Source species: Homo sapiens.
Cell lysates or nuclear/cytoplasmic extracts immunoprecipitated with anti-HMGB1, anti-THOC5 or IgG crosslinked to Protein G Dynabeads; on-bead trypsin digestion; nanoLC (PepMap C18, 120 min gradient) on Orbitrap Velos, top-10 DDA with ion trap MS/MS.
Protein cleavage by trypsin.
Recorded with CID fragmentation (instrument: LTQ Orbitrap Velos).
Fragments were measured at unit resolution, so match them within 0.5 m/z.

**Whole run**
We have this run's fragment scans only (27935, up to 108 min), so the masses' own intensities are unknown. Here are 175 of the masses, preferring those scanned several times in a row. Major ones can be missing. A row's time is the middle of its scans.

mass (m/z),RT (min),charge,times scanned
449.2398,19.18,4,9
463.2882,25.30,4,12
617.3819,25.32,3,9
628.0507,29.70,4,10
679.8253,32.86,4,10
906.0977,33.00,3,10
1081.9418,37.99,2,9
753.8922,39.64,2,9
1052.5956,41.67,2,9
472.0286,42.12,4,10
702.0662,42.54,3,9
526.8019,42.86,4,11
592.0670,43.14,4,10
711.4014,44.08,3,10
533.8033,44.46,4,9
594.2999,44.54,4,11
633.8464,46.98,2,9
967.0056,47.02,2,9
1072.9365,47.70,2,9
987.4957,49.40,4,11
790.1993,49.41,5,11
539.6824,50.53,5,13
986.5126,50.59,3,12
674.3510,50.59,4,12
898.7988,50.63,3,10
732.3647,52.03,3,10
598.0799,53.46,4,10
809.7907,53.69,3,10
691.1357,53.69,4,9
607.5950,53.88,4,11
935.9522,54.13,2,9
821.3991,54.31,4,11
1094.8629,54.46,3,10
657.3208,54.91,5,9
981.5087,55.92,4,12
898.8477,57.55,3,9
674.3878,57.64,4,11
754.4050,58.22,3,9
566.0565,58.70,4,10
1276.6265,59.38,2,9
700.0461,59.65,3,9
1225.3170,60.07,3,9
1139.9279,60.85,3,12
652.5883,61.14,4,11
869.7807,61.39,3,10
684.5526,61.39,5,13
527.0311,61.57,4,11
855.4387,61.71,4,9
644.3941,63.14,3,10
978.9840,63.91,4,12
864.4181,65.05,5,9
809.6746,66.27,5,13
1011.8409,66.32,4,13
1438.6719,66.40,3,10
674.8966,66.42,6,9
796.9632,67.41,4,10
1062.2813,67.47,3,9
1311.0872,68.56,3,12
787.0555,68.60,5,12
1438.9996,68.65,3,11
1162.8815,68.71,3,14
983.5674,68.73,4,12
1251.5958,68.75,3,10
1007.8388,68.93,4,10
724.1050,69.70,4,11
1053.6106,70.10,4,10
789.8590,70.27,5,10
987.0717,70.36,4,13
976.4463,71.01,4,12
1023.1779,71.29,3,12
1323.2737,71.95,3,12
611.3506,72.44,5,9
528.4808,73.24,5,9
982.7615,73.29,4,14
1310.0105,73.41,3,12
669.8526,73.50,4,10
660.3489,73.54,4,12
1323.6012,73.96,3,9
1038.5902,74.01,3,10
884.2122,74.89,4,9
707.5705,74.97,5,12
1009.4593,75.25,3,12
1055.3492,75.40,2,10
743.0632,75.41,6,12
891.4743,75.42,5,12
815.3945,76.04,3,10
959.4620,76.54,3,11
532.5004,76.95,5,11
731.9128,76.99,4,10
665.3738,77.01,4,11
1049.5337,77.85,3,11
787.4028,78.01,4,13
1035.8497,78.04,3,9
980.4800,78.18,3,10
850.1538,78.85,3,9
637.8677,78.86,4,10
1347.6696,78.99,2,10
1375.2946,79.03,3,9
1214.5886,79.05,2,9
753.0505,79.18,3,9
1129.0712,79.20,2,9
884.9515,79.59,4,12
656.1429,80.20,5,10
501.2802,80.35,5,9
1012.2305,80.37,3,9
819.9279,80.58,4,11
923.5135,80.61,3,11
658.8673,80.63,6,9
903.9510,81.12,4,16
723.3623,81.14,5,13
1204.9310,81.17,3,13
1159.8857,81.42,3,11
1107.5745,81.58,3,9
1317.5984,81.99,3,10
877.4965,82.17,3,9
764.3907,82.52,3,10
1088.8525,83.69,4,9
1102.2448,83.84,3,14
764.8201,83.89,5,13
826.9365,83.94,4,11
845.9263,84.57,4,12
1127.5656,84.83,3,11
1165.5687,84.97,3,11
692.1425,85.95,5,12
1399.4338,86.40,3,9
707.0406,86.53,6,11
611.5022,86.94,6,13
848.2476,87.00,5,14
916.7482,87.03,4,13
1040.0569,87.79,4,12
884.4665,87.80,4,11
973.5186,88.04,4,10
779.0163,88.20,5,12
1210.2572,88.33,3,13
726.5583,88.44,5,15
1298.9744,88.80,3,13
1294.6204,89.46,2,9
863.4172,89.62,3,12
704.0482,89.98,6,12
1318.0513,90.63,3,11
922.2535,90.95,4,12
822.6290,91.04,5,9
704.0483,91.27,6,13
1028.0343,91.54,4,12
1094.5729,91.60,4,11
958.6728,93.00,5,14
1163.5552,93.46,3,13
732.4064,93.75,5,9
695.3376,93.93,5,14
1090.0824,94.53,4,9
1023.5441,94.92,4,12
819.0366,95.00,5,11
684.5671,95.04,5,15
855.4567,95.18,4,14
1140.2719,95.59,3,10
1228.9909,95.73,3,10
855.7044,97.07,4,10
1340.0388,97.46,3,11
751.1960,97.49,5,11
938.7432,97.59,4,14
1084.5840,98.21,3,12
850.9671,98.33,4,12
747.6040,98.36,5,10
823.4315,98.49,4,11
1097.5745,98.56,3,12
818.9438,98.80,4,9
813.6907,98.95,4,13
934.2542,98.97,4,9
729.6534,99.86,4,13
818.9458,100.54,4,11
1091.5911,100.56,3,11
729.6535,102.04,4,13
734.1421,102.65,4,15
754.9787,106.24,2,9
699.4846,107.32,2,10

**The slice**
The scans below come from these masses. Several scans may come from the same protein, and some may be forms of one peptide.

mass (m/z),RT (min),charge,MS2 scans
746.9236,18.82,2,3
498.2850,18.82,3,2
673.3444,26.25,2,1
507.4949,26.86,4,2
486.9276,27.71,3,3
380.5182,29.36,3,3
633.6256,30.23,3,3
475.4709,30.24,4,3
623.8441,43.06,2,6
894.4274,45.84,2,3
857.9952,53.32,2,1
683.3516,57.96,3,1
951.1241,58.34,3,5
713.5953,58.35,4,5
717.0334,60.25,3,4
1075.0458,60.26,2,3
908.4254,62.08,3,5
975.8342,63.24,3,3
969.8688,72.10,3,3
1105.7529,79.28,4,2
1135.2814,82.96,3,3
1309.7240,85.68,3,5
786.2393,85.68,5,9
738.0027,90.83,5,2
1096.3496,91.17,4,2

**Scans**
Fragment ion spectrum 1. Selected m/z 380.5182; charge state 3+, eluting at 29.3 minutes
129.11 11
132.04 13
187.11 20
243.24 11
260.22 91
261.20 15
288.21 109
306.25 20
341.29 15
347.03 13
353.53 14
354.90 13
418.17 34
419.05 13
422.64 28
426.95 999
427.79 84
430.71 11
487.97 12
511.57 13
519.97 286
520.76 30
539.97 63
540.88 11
Peak labels: [(426.95, "y6++"), (519.97, "y7++"), (288.21, "b2"), (260.22, "a2")]
Putative peptide: TWDRFQMR
Estimated confidence: 90%

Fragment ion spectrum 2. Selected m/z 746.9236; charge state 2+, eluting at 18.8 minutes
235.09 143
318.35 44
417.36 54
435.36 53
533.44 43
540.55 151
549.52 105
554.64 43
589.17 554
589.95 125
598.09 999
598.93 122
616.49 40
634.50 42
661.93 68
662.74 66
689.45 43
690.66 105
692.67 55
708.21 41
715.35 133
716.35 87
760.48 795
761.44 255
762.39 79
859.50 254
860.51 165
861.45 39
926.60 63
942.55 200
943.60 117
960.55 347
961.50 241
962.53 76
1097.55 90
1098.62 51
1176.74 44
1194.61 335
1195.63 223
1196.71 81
Peak labels: [(760.48, "y7"), (859.50, "y8"), (960.55, "y9"), (1097.55, "y10"), (549.52, "y10++"), (1194.61, "y11"), (598.09, "y11++"), (661.93, "y12++"), (690.66, "y13++"), (533.44, "b5"), (634.50, "b6"), (942.55, "y9-H2O"), (540.55, "y10-H2O++"), (1176.74, "y11-H2O"), (616.49, "b6-H2O"), (715.35, "b7-H2O"), (761.44, "y7 13C"), (860.51, "y8 13C"), (943.60, "y9-H2O 13C"), (961.50, "y9 13C"), (1098.62, "y10 13C"), (1195.63, "y11 13C")]
Putative peptide: IGKPHTVPCKVTGR
Estimated confidence: 90%

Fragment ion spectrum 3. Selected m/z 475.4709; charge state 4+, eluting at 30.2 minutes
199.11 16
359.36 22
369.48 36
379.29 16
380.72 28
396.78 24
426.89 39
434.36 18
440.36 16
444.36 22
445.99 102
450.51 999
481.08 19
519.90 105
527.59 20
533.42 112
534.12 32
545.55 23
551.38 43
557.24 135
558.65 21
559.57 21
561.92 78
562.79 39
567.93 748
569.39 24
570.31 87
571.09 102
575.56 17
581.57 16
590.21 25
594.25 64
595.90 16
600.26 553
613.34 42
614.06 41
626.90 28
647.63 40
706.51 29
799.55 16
Peak labels: [(426.89, "y6++"), (519.90, "y7++"), (570.31, "y8++"), (706.51, "y11++"), (533.42, "y13+++"), (567.93, "y14+++"), (600.26, "y15+++")]
Putative peptide: TPCGEGSKTWDRFQMR
Estimated confidence: 90%

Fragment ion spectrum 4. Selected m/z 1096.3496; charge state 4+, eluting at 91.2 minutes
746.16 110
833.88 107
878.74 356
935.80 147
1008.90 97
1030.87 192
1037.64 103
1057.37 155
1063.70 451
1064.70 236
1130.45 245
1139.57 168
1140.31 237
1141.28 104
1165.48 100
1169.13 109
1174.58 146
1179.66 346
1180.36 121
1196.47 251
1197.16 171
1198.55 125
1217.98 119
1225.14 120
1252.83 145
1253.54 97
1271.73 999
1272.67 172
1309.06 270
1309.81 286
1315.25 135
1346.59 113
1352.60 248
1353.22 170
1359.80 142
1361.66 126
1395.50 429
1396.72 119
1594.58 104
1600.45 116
Peak labels: [(1139.57, "y20++"), (1196.47, "y21++"), (1252.83, "y22++"), (1594.58, "y28++"), (1063.70, "y28+++"), (1037.64, "y9-H2O"), (878.74, "y23+++ or y16++"), (1309.06, "y34+++ or y23-NH3++")]
Putative peptide: SLEEIYLFSLPIKESEIIDFFLGASLKDEVLKIMPVQK
Estimated confidence: 90%

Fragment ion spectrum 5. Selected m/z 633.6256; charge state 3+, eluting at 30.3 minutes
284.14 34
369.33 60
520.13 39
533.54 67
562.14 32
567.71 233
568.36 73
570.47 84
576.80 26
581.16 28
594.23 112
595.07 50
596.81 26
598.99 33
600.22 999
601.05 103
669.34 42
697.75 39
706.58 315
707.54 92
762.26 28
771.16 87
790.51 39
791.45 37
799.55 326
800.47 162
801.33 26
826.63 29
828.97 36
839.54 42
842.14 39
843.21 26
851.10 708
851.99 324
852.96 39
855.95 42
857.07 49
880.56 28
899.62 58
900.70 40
Same neutral mass as scan 3, at another charge and at about the same time. The peaks in common include that scan's y8++, y11++, y14+++ and y15+++.
Peak labels: [(581.16, "y4"), (570.47, "y8++"), (706.58, "y11++"), (771.16, "y12++"), (799.55, "y13++"), (851.10, "y14++"), (567.71, "y14+++"), (899.62, "y15++"), (600.22, "y15+++"), (284.14, "b3-H2O")]
Putative peptide: TPCGEGSKTWDRFQMR
Estimated confidence: 90%

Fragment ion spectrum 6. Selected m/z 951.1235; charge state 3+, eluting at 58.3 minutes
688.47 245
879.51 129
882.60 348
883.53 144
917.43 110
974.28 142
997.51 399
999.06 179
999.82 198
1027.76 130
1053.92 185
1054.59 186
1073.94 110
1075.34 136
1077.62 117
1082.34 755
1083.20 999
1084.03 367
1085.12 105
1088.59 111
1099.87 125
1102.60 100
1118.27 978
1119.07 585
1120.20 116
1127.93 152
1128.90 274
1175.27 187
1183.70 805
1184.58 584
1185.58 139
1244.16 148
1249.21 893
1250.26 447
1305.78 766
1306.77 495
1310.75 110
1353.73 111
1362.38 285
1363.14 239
Peak labels: [(882.60, "y17++"), (997.51, "y19++"), (1053.92, "y20++"), (1118.27, "y22++"), (1183.70, "y23++"), (1249.21, "y24++"), (1305.78, "y25++"), (1362.38, "y26++"), (688.47, "b6"), (1088.59, "b10"), (1244.16, "b24++"), (1082.34, "y11 or y21++")]
Putative peptide: KLLMMAGIDDCYTSARGCTATLGNFAK
Estimated confidence: 90%

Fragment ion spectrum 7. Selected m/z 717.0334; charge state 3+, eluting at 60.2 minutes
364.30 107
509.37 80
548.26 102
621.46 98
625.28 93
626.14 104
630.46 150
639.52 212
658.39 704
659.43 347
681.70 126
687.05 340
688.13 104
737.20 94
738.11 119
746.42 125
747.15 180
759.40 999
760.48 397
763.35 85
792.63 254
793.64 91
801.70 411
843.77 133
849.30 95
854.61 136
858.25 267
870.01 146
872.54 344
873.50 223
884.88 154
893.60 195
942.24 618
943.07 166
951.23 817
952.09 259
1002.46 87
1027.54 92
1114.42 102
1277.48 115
Peak labels: [(658.39, "y5"), (759.40, "y6"), (872.54, "y7"), (801.70, "y13++"), (858.25, "y14++"), (893.60, "y15++"), (951.23, "y16++"), (364.30, "b3"), (548.26, "b5"), (763.35, "b7"), (1027.54, "b9"), (1114.42, "b10"), (1277.48, "b11"), (639.52, "b11++"), (1002.46, "b17++"), (792.63, "y13-H2O++"), (942.24, "y16-H2O++"), (630.46, "b11-H2O++"), (687.05, "b12-H2O++"), (746.42, "b13++ or b7-NH3"), (659.43, "y5 13C"), (760.48, "y6 13C"), (873.50, "y7 13C")]
Putative peptide: TFDAISKTYSYLTPDLWK
Estimated confidence: 99%

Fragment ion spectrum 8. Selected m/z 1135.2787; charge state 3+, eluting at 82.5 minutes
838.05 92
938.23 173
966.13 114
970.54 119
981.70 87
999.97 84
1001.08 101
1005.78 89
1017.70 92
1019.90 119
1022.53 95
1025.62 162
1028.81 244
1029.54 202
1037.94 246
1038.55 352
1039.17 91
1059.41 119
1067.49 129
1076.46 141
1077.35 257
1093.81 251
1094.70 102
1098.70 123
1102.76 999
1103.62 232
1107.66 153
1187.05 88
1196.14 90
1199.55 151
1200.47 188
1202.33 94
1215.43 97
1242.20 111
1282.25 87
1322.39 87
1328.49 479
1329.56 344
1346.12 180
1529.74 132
Peak labels: [(1199.55, "y12"), (1328.49, "y13"), (838.05, "b15++"), (938.23, "b17++"), (981.70, "b18++"), (1038.55, "b19++"), (1005.78, "b28+++"), (1093.81, "b20-H2O++"), (1102.76, "b20++ or y11"), (1329.56, "y13 13C")]
Putative peptide: LIDLHSPSEIVKQITSISIEPGVEVEVTIADA isolated at M+1
Estimated confidence: 45%

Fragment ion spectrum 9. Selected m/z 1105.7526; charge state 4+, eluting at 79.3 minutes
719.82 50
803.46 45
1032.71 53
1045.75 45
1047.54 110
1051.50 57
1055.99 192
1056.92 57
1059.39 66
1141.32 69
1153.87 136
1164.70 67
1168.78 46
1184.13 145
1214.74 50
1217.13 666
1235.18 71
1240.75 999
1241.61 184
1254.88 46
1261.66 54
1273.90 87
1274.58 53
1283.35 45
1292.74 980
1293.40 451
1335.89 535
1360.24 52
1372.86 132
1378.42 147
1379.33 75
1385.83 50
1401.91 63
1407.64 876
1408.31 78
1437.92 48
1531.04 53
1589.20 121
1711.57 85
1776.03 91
Peak labels: [(1045.75, "y8"), (1274.58, "y10"), (1437.92, "y11"), (1531.04, "y23++"), (1184.13, "y27+++"), (1217.13, "y28+++"), (1240.75, "y29+++"), (1273.90, "y30+++"), (1292.74, "y31+++"), (1335.89, "y32+++"), (1378.42, "y33+++"), (1407.64, "y34+++"), (1360.24, "b23-H2O++")]
Putative peptide: SLSQEGVAVEIMDYEDFKYCWENFVYNDNEPFKPWK
Estimated confidence: 90%

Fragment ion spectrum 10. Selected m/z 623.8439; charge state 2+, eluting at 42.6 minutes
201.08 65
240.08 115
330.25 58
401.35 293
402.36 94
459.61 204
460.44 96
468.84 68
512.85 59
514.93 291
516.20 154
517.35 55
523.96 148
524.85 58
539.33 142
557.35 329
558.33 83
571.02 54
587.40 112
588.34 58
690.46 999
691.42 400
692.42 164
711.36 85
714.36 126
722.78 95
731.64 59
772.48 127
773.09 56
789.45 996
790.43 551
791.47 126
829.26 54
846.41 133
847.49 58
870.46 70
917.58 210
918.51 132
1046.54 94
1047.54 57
Peak labels: [(401.35, "y3"), (516.20, "y4"), (587.40, "y5"), (690.46, "y6"), (789.45, "y7"), (917.58, "y8"), (459.61, "y8++"), (1046.54, "y9"), (523.96, "y9++"), (201.08, "b2"), (330.25, "b3"), (557.35, "b5"), (846.41, "b8"), (772.48, "y7-NH3"), (514.93, "y9-H2O++"), (539.33, "b5-H2O"), (714.36, "b7-NH3"), (829.26, "b8-NH3"), (402.36, "y3 13C"), (517.35, "y4 13C"), (558.33, "b5 13C"), (588.34, "y5 13C"), (691.42, "y6 13C"), (790.43, "y7 13C"), (847.49, "b8 13C"), (918.51, "y8 13C"), (1047.54, "y9 13C")]
Putative peptide: SLEKVCADLIR
Estimated confidence: 90%

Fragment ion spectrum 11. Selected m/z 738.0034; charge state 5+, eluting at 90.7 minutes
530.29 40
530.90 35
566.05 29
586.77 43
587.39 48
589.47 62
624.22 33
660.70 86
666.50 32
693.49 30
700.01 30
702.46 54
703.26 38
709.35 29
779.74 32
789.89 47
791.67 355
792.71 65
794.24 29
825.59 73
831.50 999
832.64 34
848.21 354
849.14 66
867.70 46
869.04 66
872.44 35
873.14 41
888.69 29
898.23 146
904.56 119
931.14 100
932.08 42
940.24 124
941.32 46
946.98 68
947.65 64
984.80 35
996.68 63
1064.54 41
Against scan 4, this peptide measures about 696.39 Da lighter. Shifted by that mass, divided by the ion's charge: scan 4's y20++ to 791.67 (y14++ here), y22++ to 904.56 (y16++ here), y28+++ to 831.50 (y22+++ here).
Peak labels: [(660.70, "y12++"), (791.67, "y14++"), (904.56, "y16++"), (831.50, "y22+++"), (898.23, "y24+++"), (940.24, "b16++"), (996.68, "b17++"), (1064.54, "b9-H2O"), (931.14, "b16-H2O++"), (848.21, "y15++ or b7")]
Putative peptide: SLEEIYLFSLPIKESEIIDFFLGASLKDEVLK
Estimated confidence: 90%

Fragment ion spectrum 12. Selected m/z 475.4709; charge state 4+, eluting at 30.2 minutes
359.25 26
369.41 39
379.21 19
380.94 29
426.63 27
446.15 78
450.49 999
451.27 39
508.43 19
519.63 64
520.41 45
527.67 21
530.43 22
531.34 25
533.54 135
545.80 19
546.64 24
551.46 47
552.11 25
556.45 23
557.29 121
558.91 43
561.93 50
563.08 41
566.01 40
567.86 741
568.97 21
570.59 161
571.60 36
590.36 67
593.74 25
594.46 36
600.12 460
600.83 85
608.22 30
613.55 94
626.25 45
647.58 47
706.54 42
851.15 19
Same precursor as scan 3 and at about the same time. Shared peaks include scan 3's y8++, y11++, y13+++, y14+++ and y15+++.
Peak labels: [(570.59, "y8++"), (706.54, "y11++"), (533.54, "y13+++"), (567.86, "y14+++"), (600.12, "y15+++"), (359.25, "b4")]
Putative peptide: TPCGEGSKTWDRFQMR
Estimated confidence: 90%

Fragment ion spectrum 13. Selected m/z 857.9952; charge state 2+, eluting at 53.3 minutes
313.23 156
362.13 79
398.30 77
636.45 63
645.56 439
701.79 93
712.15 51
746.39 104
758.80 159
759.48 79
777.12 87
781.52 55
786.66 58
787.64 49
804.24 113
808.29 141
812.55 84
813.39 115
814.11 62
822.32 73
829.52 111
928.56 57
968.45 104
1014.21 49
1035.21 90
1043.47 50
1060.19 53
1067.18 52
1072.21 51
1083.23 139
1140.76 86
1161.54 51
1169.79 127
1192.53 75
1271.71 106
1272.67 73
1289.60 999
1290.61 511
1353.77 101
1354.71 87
Peak labels: [(362.13, "y3"), (746.39, "y6"), (1192.53, "y10"), (1289.60, "y11"), (645.56, "y11++"), (701.79, "y12++"), (758.80, "y13++"), (808.29, "y14++"), (313.23, "b3"), (1353.77, "b12"), (1271.71, "y11-H2O"), (636.45, "y11-H2O++"), (398.30, "a4"), (1290.61, "y11 13C"), (1354.71, "b12 13C")]
Putative peptide: VVNIPSFIVRLDSQK
Estimated confidence: 99%

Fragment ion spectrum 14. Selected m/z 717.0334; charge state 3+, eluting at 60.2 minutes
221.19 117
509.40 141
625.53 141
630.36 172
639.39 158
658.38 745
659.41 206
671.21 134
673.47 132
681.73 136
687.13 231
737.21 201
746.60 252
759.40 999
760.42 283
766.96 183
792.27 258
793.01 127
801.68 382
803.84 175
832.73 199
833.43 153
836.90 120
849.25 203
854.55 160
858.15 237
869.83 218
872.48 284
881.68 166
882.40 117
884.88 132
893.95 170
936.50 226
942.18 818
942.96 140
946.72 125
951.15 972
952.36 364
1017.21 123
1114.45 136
The same precursor as scan 7 and at about the same time. The peaks in common include that scan's b11++, y5, y6, y7, y13++, y14++, y15++ and y16++.
Peak labels: [(658.38, "y5"), (759.40, "y6"), (872.48, "y7"), (801.68, "y13++"), (858.15, "y14++"), (893.95, "y15++"), (951.15, "y16++"), (1114.45, "b10"), (639.39, "b11++"), (746.60, "b13++"), (854.55, "y7-H2O"), (942.18, "y16-H2O++"), (630.36, "b11-H2O++"), (221.19, "a2"), (659.41, "y5 13C"), (760.42, "y6 13C")]
Putative peptide: TFDAISKTYSYLTPDLWK
Estimated confidence: 90%

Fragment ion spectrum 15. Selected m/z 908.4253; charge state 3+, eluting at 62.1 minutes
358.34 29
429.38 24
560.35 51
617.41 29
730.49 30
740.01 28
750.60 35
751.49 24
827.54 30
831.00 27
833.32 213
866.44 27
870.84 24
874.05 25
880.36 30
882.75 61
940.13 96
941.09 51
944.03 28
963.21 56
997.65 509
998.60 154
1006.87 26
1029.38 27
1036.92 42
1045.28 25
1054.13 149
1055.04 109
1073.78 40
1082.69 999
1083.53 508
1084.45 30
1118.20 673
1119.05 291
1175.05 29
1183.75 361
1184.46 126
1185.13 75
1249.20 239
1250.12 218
Against scan 6, this peptide measures about 128.09 Da lighter. The peaks in common include scan 6's y17++, y19++, y20++, y22++, y23++ and y24++. Moved by the same mass: that scan's b6 to 560.35 (b5 here).
Peak labels: [(750.60, "y7"), (1082.69, "y11"), (831.00, "y16++"), (882.75, "y17++"), (940.13, "y18++"), (997.65, "y19++"), (1054.13, "y20++"), (1118.20, "y22++"), (1183.75, "y23++"), (1249.20, "y24++"), (833.32, "y24+++"), (358.34, "b3"), (560.35, "b5"), (617.41, "b6"), (730.49, "b7"), (1073.78, "y21-H2O++"), (1083.53, "y11 13C")]
Putative peptide: LLMMAGIDDCYTSARGCTATLGNFAK
Estimated confidence: 90%

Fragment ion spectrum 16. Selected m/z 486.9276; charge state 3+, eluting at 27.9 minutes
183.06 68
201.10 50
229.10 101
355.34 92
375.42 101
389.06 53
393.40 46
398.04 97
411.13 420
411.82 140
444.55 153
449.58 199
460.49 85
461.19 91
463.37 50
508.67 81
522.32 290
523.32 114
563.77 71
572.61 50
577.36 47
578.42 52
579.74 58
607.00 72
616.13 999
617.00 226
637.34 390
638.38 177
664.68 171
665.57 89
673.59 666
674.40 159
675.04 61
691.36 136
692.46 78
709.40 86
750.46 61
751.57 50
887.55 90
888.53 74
Peak labels: [(522.32, "y4"), (637.34, "y5"), (750.46, "y6"), (887.55, "y7"), (444.55, "y7++"), (508.67, "y8++"), (572.61, "y9++"), (616.13, "y10++"), (411.13, "y10+++"), (673.59, "y11++"), (449.58, "y11+++"), (229.10, "b2"), (709.40, "b6"), (355.34, "b6++"), (411.82, "b7++"), (607.00, "y10-H2O++"), (691.36, "b6-H2O"), (460.49, "b8-H2O++"), (577.36, "b10-H2O++"), (201.10, "a2"), (523.32, "y4 13C"), (638.38, "y5 13C"), (692.46, "b6-H2O 13C")]
Putative peptide: LDSQKHIDFSLR
Estimated confidence: 99%

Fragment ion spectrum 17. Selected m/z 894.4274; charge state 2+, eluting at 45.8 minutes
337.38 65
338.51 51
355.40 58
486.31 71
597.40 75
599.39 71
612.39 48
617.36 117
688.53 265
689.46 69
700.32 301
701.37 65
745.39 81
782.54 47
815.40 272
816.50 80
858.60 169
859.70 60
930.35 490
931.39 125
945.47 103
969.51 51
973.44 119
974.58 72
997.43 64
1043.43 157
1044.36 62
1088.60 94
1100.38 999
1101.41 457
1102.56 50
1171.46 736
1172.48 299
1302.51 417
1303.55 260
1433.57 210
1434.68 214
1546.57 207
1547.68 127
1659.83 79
Peak labels: [(597.40, "y5"), (700.32, "y6"), (815.40, "y7"), (930.35, "y8"), (1043.43, "y9"), (1100.38, "y10"), (1171.46, "y11"), (1302.51, "y12"), (1433.57, "y13"), (1546.57, "y14"), (1659.83, "y15"), (355.40, "b3"), (486.31, "b4"), (617.36, "b5"), (688.53, "b6"), (745.39, "b7"), (858.60, "b8"), (973.44, "b9"), (1088.60, "b10"), (337.38, "b3-H2O"), (599.39, "b5-H2O"), (945.47, "a9"), (689.46, "b6 13C"), (701.37, "y6 13C"), (816.50, "y7 13C"), (859.70, "b8 13C"), (931.39, "y8 13C"), (974.58, "b9 13C"), (1044.36, "y9 13C"), (1101.41, "y10 13C"), (1172.48, "y11 13C"), (1303.55, "y12 13C"), (1434.68, "y13 13C"), (1547.68, "y14 13C")]
Putative peptide: KLLMMAGIDDCYTSAR
Estimated confidence: 90%

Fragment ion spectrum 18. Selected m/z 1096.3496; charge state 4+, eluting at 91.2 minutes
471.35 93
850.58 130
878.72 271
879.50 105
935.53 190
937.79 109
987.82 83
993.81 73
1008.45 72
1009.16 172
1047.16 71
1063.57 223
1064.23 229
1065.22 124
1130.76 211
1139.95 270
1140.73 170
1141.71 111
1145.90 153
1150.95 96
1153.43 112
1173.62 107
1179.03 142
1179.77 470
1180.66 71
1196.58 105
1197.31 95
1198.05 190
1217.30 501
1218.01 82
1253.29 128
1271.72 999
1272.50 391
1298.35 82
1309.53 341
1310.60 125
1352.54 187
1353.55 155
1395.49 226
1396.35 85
The same precursor as scan 4 and at about the same time. Shared peaks include that scan's y20++, y21++ and y28+++.
Peak labels: [(471.35, "y4"), (1008.45, "y18++"), (1139.95, "y20++"), (1196.58, "y21++"), (1063.57, "y28+++"), (1179.03, "y31+++"), (878.72, "y16++ or y23+++")]
Putative peptide: SLEEIYLFSLPIKESEIIDFFLGASLKDEVLKIMPVQK
Estimated confidence: 60%

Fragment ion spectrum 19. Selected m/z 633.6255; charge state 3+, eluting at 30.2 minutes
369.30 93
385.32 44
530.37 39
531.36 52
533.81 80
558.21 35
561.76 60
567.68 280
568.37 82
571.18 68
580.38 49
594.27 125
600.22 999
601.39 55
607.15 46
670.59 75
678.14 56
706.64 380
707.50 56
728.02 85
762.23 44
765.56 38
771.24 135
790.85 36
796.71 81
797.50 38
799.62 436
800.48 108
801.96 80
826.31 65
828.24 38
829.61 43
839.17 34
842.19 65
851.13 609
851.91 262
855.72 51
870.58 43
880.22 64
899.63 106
The same neutral mass as scan 3, in a different charge state and at about the same time. Recurring here: that scan's y11++, y14+++ and y15+++.
Peak labels: [(369.30, "y5++"), (678.14, "y10++"), (706.64, "y11++"), (771.24, "y12++"), (799.62, "y13++"), (851.13, "y14++"), (567.68, "y14+++"), (899.63, "y15++"), (600.22, "y15+++")]
Putative peptide: TPCGEGSKTWDRFQMR
Estimated confidence: 90%

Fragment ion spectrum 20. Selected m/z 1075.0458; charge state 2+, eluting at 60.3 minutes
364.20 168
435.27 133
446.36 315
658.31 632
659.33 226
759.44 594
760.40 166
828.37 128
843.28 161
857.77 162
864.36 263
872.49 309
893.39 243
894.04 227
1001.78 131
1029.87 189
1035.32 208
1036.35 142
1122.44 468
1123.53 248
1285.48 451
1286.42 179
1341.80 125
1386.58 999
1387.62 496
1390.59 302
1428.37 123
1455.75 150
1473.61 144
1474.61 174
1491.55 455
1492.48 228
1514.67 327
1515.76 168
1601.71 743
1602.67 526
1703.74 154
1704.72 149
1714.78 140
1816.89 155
Same neutral mass as scan 7, in a different charge state and at about the same time. Shared peaks include that scan's b3, y5, y6, y7, y14++ and y15++.
Peak labels: [(446.36, "y3"), (658.31, "y5"), (759.44, "y6"), (872.49, "y7"), (1035.32, "y8"), (1122.44, "y9"), (1285.48, "y10"), (1386.58, "y11"), (1514.67, "y12"), (1601.71, "y13"), (1714.78, "y14"), (857.77, "y14++"), (893.39, "y15++"), (364.20, "b3"), (435.27, "b4"), (864.36, "b8"), (1390.59, "b12"), (1491.55, "b13"), (1703.74, "b15"), (1816.89, "b16"), (1473.61, "b13-H2O"), (1474.61, "b13-NH3"), (659.33, "y5 13C"), (760.40, "y6 13C"), (1036.35, "y8 13C"), (1123.53, "y9 13C"), (1286.42, "y10 13C"), (1387.62, "y11 13C"), (1492.48, "b13 13C"), (1515.76, "y12 13C"), (1602.67, "y13 13C"), (1704.72, "b15 13C")]
Putative peptide: TFDAISKTYSYLTPDLWK
Estimated confidence: 99%

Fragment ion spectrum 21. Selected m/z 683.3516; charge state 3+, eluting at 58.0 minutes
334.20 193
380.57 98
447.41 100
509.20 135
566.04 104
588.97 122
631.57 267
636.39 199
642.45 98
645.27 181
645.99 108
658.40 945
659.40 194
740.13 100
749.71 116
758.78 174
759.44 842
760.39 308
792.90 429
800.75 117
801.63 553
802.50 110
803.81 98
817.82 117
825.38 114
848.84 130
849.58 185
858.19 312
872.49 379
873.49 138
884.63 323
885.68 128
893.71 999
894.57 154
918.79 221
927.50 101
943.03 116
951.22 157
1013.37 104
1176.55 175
Relative to scan 20, the neutral mass is about 101.04 Da lighter. Recurring here: scan 20's y5, y6, y7, y14++ and y15++. Shifted by that mass: that scan's b4 to 334.20 (b3 here).
Peak labels: [(658.40, "y5"), (759.44, "y6"), (872.49, "y7"), (801.63, "y13++"), (858.19, "y14++"), (893.71, "y15++"), (951.22, "y16++"), (334.20, "b3"), (447.41, "b4"), (1176.55, "b10"), (588.97, "b10++"), (884.63, "y15-H2O++"), (636.39, "b11-H2O++"), (645.27, "b11++ or b6-NH3"), (659.40, "y5 13C"), (760.39, "y6 13C"), (873.49, "y7 13C")]
Putative peptide: FDAISKTYSYLTPDLWK
Estimated confidence: 99%

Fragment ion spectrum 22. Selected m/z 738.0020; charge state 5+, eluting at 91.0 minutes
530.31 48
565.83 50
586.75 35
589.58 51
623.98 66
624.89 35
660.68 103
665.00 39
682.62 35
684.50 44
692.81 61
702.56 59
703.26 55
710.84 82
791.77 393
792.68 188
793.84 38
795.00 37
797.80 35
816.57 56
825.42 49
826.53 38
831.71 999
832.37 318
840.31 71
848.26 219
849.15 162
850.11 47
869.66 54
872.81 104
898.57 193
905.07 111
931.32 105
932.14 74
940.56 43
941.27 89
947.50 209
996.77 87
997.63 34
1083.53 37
The same precursor as scan 11 and at about the same time. Shared peaks include scan 11's b17++, y12++ and y14++.
Peak labels: [(660.68, "y12++"), (791.77, "y14++"), (832.37, "b14++"), (996.77, "b17++"), (848.26, "b7 or y15++"), (931.32, "y8 or b16-H2O++")]
Putative peptide: SLEEIYLFSLPIKESEIIDFFLGASLKDEVLK
Estimated confidence: 90%

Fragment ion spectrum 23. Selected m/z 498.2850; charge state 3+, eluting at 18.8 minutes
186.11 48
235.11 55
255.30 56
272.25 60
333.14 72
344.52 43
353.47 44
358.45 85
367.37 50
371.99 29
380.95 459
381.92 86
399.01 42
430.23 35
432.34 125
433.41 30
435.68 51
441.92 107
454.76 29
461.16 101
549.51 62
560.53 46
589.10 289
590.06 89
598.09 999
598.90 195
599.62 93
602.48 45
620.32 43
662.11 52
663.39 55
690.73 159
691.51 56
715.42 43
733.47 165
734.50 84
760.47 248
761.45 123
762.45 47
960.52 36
The same neutral mass as scan 2, in a different charge state and at about the same time. Recurring here: scan 2's y7, y9, y10++, y11++, y12++ and y13++.
Peak labels: [(333.14, "y3"), (432.34, "y4"), (560.53, "y5"), (663.39, "y6"), (760.47, "y7"), (380.95, "y7++"), (430.23, "y8++"), (960.52, "y9"), (549.51, "y10++"), (598.09, "y11++"), (662.11, "y12++"), (441.92, "y12+++"), (690.73, "y13++"), (733.47, "b7"), (367.37, "b7++"), (715.42, "b7-H2O"), (358.45, "b7-H2O++"), (433.41, "y4 13C"), (734.50, "b7 13C"), (761.45, "y7 13C")]
Putative peptide: IGKPHTVPCKVTGR
Estimated confidence: 90%

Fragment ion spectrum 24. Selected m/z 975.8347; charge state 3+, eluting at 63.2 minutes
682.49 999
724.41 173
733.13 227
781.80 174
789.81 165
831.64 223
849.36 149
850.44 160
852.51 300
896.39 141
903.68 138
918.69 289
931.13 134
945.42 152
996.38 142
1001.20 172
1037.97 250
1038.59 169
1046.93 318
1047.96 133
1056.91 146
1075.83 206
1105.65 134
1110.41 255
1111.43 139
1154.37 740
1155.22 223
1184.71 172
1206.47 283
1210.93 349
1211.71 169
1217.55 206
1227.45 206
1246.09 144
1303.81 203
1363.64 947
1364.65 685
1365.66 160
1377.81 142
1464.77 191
Peak labels: [(724.41, "y6"), (852.51, "y7"), (1038.59, "y8"), (1363.64, "y11"), (682.49, "y11++"), (1464.77, "y12"), (733.13, "y12++"), (789.81, "y13++"), (996.38, "y16++"), (1046.93, "y17++"), (1154.37, "y19++"), (1210.93, "y20++"), (1246.09, "y21++"), (1303.81, "y22++"), (918.69, "y23+++"), (781.80, "b14++"), (1364.65, "y11 13C")]
Putative peptide: ATFDAISKTYSYLTPDLWKETVFTK
Estimated confidence: 99%

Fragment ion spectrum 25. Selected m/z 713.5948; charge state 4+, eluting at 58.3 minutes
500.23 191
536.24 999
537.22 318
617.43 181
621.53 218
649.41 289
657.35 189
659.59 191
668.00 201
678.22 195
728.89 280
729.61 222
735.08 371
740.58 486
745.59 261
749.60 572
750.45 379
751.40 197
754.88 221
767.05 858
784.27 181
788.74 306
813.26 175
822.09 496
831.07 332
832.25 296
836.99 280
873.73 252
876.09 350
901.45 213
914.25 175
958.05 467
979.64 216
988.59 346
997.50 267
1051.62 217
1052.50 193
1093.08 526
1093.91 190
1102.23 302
Relative to scan 15, the neutral mass is about 128.10 Da heavier. The peaks in common include that scan's y16++ and y19++. Moved by the same mass: that scan's b6 to 745.59 (b7 here).
Peak labels: [(536.24, "y5"), (649.41, "y6"), (749.60, "y15++"), (500.23, "y15+++"), (831.07, "y16++"), (997.50, "y19++"), (617.43, "b5"), (745.59, "b7"), (914.25, "b17++"), (1051.62, "b20++"), (1102.23, "b21++"), (735.08, "b21+++"), (537.22, "y5 13C")]
Putative peptide: KLLMMAGIDDCYTSARGCTATLGNFAK
Estimated confidence: 90%

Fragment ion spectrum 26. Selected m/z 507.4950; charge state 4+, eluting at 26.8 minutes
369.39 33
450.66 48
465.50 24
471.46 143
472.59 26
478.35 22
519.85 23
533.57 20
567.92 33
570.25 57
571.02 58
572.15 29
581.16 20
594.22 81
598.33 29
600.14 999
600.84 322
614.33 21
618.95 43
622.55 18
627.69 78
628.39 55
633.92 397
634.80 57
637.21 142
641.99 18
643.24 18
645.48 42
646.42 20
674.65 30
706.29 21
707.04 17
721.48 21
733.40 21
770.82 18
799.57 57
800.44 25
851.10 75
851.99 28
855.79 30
Compared with scan 5, this peptide measures about 128.10 Da heavier. The peaks in common include scan 5's y8++, y13++, y14++ and y15+++.
Peak labels: [(570.25, "y8++"), (471.46, "y11+++"), (799.57, "y13++"), (851.10, "y14++"), (600.14, "y15+++"), (633.92, "y16+++"), (594.22, "y15-H2O+++"), (598.33, "b6-H2O"), (637.21, "b12-H2O++ or b12-NH3++")]
Putative peptide: KTPCGEGSKTWDRFQMR
Estimated confidence: 90%

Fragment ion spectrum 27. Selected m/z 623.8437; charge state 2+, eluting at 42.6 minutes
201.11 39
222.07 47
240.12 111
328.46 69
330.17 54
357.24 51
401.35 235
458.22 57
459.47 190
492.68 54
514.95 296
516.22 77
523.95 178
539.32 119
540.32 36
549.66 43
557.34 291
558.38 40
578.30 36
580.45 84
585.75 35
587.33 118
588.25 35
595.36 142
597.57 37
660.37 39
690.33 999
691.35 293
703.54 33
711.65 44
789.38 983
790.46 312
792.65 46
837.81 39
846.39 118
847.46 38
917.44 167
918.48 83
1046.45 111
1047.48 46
The same precursor as scan 10 and at about the same time. Recurring here: that scan's y4, y5, y6, y7, y8, y8++, y9 and y9++.
Peak labels: [(401.35, "y3"), (516.22, "y4"), (587.33, "y5"), (690.33, "y6"), (789.38, "y7"), (917.44, "y8"), (459.47, "y8++"), (1046.45, "y9"), (523.95, "y9++"), (580.45, "y10++"), (201.11, "b2"), (330.17, "b3"), (458.22, "b4"), (557.34, "b5"), (660.37, "b6"), (846.39, "b8"), (514.95, "y9-H2O++"), (539.32, "b5-H2O"), (558.38, "b5 13C"), (588.25, "y5 13C"), (691.35, "y6 13C"), (790.46, "y7 13C"), (847.46, "b8 13C"), (918.48, "y8 13C"), (1047.48, "y9 13C")]
Putative peptide: SLEKVCADLIR
Estimated confidence: 90%

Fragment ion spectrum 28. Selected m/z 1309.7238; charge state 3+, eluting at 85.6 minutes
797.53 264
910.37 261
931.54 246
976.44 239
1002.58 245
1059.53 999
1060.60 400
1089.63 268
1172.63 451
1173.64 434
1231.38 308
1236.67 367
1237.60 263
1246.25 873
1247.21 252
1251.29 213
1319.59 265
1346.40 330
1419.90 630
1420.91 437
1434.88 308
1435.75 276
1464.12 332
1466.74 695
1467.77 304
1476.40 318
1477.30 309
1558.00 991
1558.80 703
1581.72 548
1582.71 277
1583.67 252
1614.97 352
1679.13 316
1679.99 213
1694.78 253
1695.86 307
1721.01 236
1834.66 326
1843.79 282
Peak labels: [(931.54, "y8"), (1002.58, "y9"), (1059.53, "y10"), (1172.63, "y11"), (1319.59, "y12"), (1466.74, "y13"), (1581.72, "y14"), (1694.78, "y15"), (1246.25, "y22++"), (1346.40, "y24++"), (1419.90, "y25++"), (1476.40, "y26++"), (1558.00, "y27++"), (1679.13, "y29++"), (1843.79, "y32++"), (976.44, "b8"), (1089.63, "b9"), (1236.67, "b10"), (1231.38, "b21++"), (1434.88, "b24++"), (1834.66, "b32++"), (1237.60, "b10 13C"), (1467.77, "y13 13C"), (1582.71, "y14 13C"), (1695.86, "y15 13C")]
Putative peptide: IKSLEEIYLFSLPIKESEIIDFFLGASLKDEVLK
Estimated confidence: 99%

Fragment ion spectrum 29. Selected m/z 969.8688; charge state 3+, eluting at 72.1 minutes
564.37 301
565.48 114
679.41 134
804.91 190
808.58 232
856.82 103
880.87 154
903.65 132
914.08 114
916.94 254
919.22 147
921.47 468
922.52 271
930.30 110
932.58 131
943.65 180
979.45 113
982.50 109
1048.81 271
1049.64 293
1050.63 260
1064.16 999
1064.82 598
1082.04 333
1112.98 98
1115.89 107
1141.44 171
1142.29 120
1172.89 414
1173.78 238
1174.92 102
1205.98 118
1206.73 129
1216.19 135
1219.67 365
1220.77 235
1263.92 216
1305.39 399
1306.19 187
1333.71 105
Peak labels: [(564.37, "y4"), (679.41, "y5"), (808.58, "y6"), (921.47, "y7"), (1049.64, "y8"), (1219.67, "y10"), (804.91, "y13++"), (919.22, "y15++"), (1048.81, "y17++"), (1112.98, "y18++"), (1141.44, "y19++"), (1205.98, "y20++"), (932.58, "y24+++"), (943.65, "b9"), (930.30, "b17++"), (1172.89, "b21++"), (565.48, "y4 13C"), (922.52, "y7 13C"), (1220.77, "y10 13C")]
Putative peptide: IGVLDEGKMKLDYILGLKIEDFLER
Estimated confidence: 99%

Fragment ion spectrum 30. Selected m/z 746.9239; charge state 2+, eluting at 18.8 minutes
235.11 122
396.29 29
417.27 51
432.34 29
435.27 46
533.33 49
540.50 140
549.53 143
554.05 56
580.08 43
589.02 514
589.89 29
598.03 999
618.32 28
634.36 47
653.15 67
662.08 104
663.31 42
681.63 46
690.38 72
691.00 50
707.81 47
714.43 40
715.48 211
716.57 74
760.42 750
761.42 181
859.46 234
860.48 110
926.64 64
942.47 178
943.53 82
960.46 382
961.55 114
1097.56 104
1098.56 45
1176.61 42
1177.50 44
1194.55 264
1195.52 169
The same neutral mass as scan 23, in a different charge state and at about the same time. The peaks in common include scan 23's y4, y6, y7, y9, y10++, y11++, y12++ and y13++.
Peak labels: [(432.34, "y4"), (663.31, "y6"), (760.42, "y7"), (859.46, "y8"), (960.46, "y9"), (1097.56, "y10"), (549.53, "y10++"), (1194.55, "y11"), (598.03, "y11++"), (662.08, "y12++"), (690.38, "y13++"), (396.29, "b4"), (533.33, "b5"), (634.36, "b6"), (942.47, "y9-H2O"), (540.50, "y10-H2O++"), (1176.61, "y11-H2O"), (1177.50, "y11-NH3"), (589.02, "y11-H2O++"), (715.48, "b7-H2O"), (716.57, "b7-H2O 13C"), (761.42, "y7 13C"), (860.48, "y8 13C"), (943.53, "y9-H2O 13C"), (961.55, "y9 13C"), (1098.56, "y10 13C"), (1195.52, "y11 13C")]
Putative peptide: IGKPHTVPCKVTGR
Estimated confidence: 90%

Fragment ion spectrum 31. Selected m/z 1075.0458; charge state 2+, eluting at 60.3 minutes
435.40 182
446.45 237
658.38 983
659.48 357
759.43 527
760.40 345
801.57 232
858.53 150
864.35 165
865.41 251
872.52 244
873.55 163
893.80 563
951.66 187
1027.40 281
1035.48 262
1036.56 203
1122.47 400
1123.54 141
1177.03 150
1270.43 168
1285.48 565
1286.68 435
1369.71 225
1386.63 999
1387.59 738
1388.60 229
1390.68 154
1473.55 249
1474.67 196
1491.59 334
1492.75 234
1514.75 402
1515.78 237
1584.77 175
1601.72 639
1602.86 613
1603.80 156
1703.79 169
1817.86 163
Same precursor as scan 20 and at about the same time. Shared peaks include scan 20's y7, y8, y9, y10, y11, y12, y13 and y15++.
Peak labels: [(446.45, "y3"), (658.38, "y5"), (759.43, "y6"), (872.52, "y7"), (1035.48, "y8"), (1122.47, "y9"), (1285.48, "y10"), (1386.63, "y11"), (1514.75, "y12"), (1601.72, "y13"), (801.57, "y13++"), (893.80, "y15++"), (435.40, "b4"), (864.35, "b8"), (1027.40, "b9"), (1390.68, "b12"), (1491.59, "b13"), (1703.79, "b15"), (1369.71, "y11-NH3"), (1584.77, "y13-NH3"), (1473.55, "b13-H2O"), (659.48, "y5 13C"), (873.55, "y7 13C"), (1036.56, "y8 13C"), (1123.54, "y9 13C"), (1286.68, "y10 13C"), (1387.59, "y11 13C"), (1492.75, "b13 13C"), (1515.78, "y12 13C"), (1602.86, "y13 13C")]
Putative peptide: TFDAISKTYSYLTPDLWK
Estimated confidence: 99%

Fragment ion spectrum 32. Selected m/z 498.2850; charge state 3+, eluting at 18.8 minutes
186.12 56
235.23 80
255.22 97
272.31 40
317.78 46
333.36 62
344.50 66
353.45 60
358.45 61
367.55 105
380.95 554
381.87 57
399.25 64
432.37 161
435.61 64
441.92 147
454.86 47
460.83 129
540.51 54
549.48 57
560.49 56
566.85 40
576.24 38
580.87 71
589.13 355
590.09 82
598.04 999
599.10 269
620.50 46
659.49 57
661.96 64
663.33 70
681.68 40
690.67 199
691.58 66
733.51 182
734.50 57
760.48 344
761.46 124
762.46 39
The same precursor as scan 23 and at about the same time. Shared peaks include scan 23's y6, y7, y7++, y10++, y11++, y12++, y12+++ and y13++.
Peak labels: [(333.36, "y3"), (432.37, "y4"), (560.49, "y5"), (663.33, "y6"), (760.48, "y7"), (380.95, "y7++"), (549.48, "y10++"), (598.04, "y11++"), (661.96, "y12++"), (441.92, "y12+++"), (690.67, "y13++"), (460.83, "y13+++"), (317.78, "b6++"), (733.51, "b7"), (367.55, "b7++"), (580.87, "b11++"), (589.13, "y11-H2O++"), (734.50, "b7 13C"), (761.46, "y7 13C")]
Putative peptide: IGKPHTVPCKVTGR
Estimated confidence: 90%

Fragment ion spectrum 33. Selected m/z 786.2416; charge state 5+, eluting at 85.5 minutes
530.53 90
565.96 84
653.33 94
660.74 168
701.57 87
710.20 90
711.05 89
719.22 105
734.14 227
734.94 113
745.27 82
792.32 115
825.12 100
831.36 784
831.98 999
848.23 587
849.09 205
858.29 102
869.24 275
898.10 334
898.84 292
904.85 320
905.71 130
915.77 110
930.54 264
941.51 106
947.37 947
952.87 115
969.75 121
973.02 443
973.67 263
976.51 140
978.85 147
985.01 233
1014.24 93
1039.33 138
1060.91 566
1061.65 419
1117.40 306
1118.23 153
Relative to scan 11, the neutral mass is about 241.19 Da heavier. Shared peaks include that scan's y16++, y22+++ and y24+++. Shifted by that mass, divided by the ion's charge: that scan's b16++ to 1060.91 (b18++ here), b17++ to 1117.40 (b19++ here).
Peak labels: [(530.53, "y10++"), (734.14, "y13++"), (848.23, "y15++"), (904.85, "y16++"), (831.36, "y22+++"), (898.10, "y24+++"), (976.51, "b8"), (719.22, "b12++"), (952.87, "b16++"), (1060.91, "b18++"), (1117.40, "b19++"), (745.27, "b19+++")]
Putative peptide: IKSLEEIYLFSLPIKESEIIDFFLGASLKDEVLK
Estimated confidence: 90%

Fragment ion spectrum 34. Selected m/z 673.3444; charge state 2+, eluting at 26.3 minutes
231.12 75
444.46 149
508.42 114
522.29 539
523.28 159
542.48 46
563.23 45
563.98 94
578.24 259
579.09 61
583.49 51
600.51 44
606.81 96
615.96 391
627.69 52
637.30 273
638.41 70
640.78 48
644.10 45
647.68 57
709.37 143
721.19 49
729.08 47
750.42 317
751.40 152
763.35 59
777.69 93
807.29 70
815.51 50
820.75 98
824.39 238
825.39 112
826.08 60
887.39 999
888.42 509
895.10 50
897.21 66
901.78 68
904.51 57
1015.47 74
Compared with scan 16, this peptide measures about 113.09 Da lighter. Recurring here: that scan's y4, y5, y6, y7, y7++, y8++ and y10++.
Peak labels: [(522.29, "y4"), (637.30, "y5"), (750.42, "y6"), (887.39, "y7"), (444.46, "y7++"), (1015.47, "y8"), (508.42, "y8++"), (615.96, "y10++"), (709.37, "b6"), (824.39, "b7"), (606.81, "y10-H2O++"), (578.24, "b5-H2O"), (807.29, "b7-NH3"), (523.28, "y4 13C"), (579.09, "b5-H2O 13C"), (638.41, "y5 13C"), (751.40, "y6 13C"), (825.39, "b7 13C"), (888.42, "y7 13C")]
Putative peptide: DSQKHIDFSLR
Estimated confidence: 99%

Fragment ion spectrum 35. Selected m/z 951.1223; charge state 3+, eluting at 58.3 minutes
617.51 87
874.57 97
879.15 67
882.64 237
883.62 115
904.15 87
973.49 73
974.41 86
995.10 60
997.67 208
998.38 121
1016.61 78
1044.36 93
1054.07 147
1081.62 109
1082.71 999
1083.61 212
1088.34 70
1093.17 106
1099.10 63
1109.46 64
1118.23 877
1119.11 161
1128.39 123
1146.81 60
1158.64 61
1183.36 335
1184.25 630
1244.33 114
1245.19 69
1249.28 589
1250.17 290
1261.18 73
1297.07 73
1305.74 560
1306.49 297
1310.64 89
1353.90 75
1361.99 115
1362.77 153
Same precursor as scan 6 and at about the same time. Shared peaks include that scan's y17++, y19++, y20++, y22++, y23++, y24++, y25++ and y26++.
Peak labels: [(882.64, "y17++"), (997.67, "y19++"), (1054.07, "y20++"), (1118.23, "y22++"), (1183.36, "y23++"), (1249.28, "y24++"), (1305.74, "y25++"), (1361.99, "y26++"), (617.51, "b5"), (973.49, "b9"), (1088.34, "b10"), (1158.64, "b22++"), (1244.33, "b24++"), (1093.17, "b21-H2O++"), (1082.71, "y21++ or y11")]
Putative peptide: KLLMMAGIDDCYTSARGCTATLGNFAK
Estimated confidence: 90%

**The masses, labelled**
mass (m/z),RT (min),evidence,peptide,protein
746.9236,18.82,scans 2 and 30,IGKPHTVPCKVTGR,RPS2
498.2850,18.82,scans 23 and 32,IGKPHTVPCKVTGR,RPS2
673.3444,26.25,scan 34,DSQKHIDFSLR,RPS9
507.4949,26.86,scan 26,KTPCGEGSKTWDRFQMR,RPS20
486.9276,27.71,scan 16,LDSQKHIDFSLR,RPS9
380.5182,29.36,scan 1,TWDRFQMR,RPS20
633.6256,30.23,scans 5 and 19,TPCGEGSKTWDRFQMR,RPS20
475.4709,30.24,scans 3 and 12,TPCGEGSKTWDRFQMR,RPS20
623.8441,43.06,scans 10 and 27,SLEKVCADLIR,RPS20
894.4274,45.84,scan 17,KLLMMAGIDDCYTSAR,RPS2
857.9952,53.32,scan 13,VVNIPSFIVRLDSQK,RPS9
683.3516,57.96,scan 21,FDAISKTYSYLTPDLWK,RPS2
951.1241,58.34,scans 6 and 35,KLLMMAGIDDCYTSARGCTATLGNFAK,RPS2
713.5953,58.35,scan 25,KLLMMAGIDDCYTSARGCTATLGNFAK,RPS2
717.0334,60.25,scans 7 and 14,TFDAISKTYSYLTPDLWK,RPS2
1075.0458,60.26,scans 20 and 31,TFDAISKTYSYLTPDLWK,RPS2
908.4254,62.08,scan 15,LLMMAGIDDCYTSARGCTATLGNFAK,RPS2
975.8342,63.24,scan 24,ATFDAISKTYSYLTPDLWKETVFTK,RPS2
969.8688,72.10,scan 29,IGVLDEGKMKLDYILGLKIEDFLER,RPS9
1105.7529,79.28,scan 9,SLSQEGVAVEIMDYEDFKYCWENFVYNDNEPFKPWK,APOBEC3C
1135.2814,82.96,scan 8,LIDLHSPSEIVKQITSISIEPGVEVEVTIADA isolated at M+1 (only a guess),"RPS20, if the peptide is right"
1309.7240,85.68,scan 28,IKSLEEIYLFSLPIKESEIIDFFLGASLKDEVLK,RPS2
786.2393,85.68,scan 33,IKSLEEIYLFSLPIKESEIIDFFLGASLKDEVLK,RPS2
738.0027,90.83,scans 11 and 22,SLEEIYLFSLPIKESEIIDFFLGASLKDEVLK,RPS2
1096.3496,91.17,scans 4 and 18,SLEEIYLFSLPIKESEIIDFFLGASLKDEVLKIMPVQK,RPS2

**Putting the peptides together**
- Scans 1, 3, 5, 10, 12, 19, 26 and 27: 4 peptides of Small ribosomal subunit protein uS10 (RPS20, P60866). These scans cover residues 31-41 and 67-83 of its 119 residues. Scan 8 may belong here too.
- Scans 2, 4, 6, 7, 11, 14, 15, 17, 20, 21, 22, 23, 24, 25, 28, 30, 31, 32, 33 and 35: 10 peptides of Small ribosomal subunit protein uS5 (RPS2, P15880). These scans cover residues 75-114, 174-187 and 212-263 of its 293 residues. Scan 18 may belong here too.
- Scans 13, 16, 29 and 34: 4 peptides of Small ribosomal subunit protein uS4 (RPS9, P46781). These scans cover residues 84-108 and 141-162 of its 194 residues.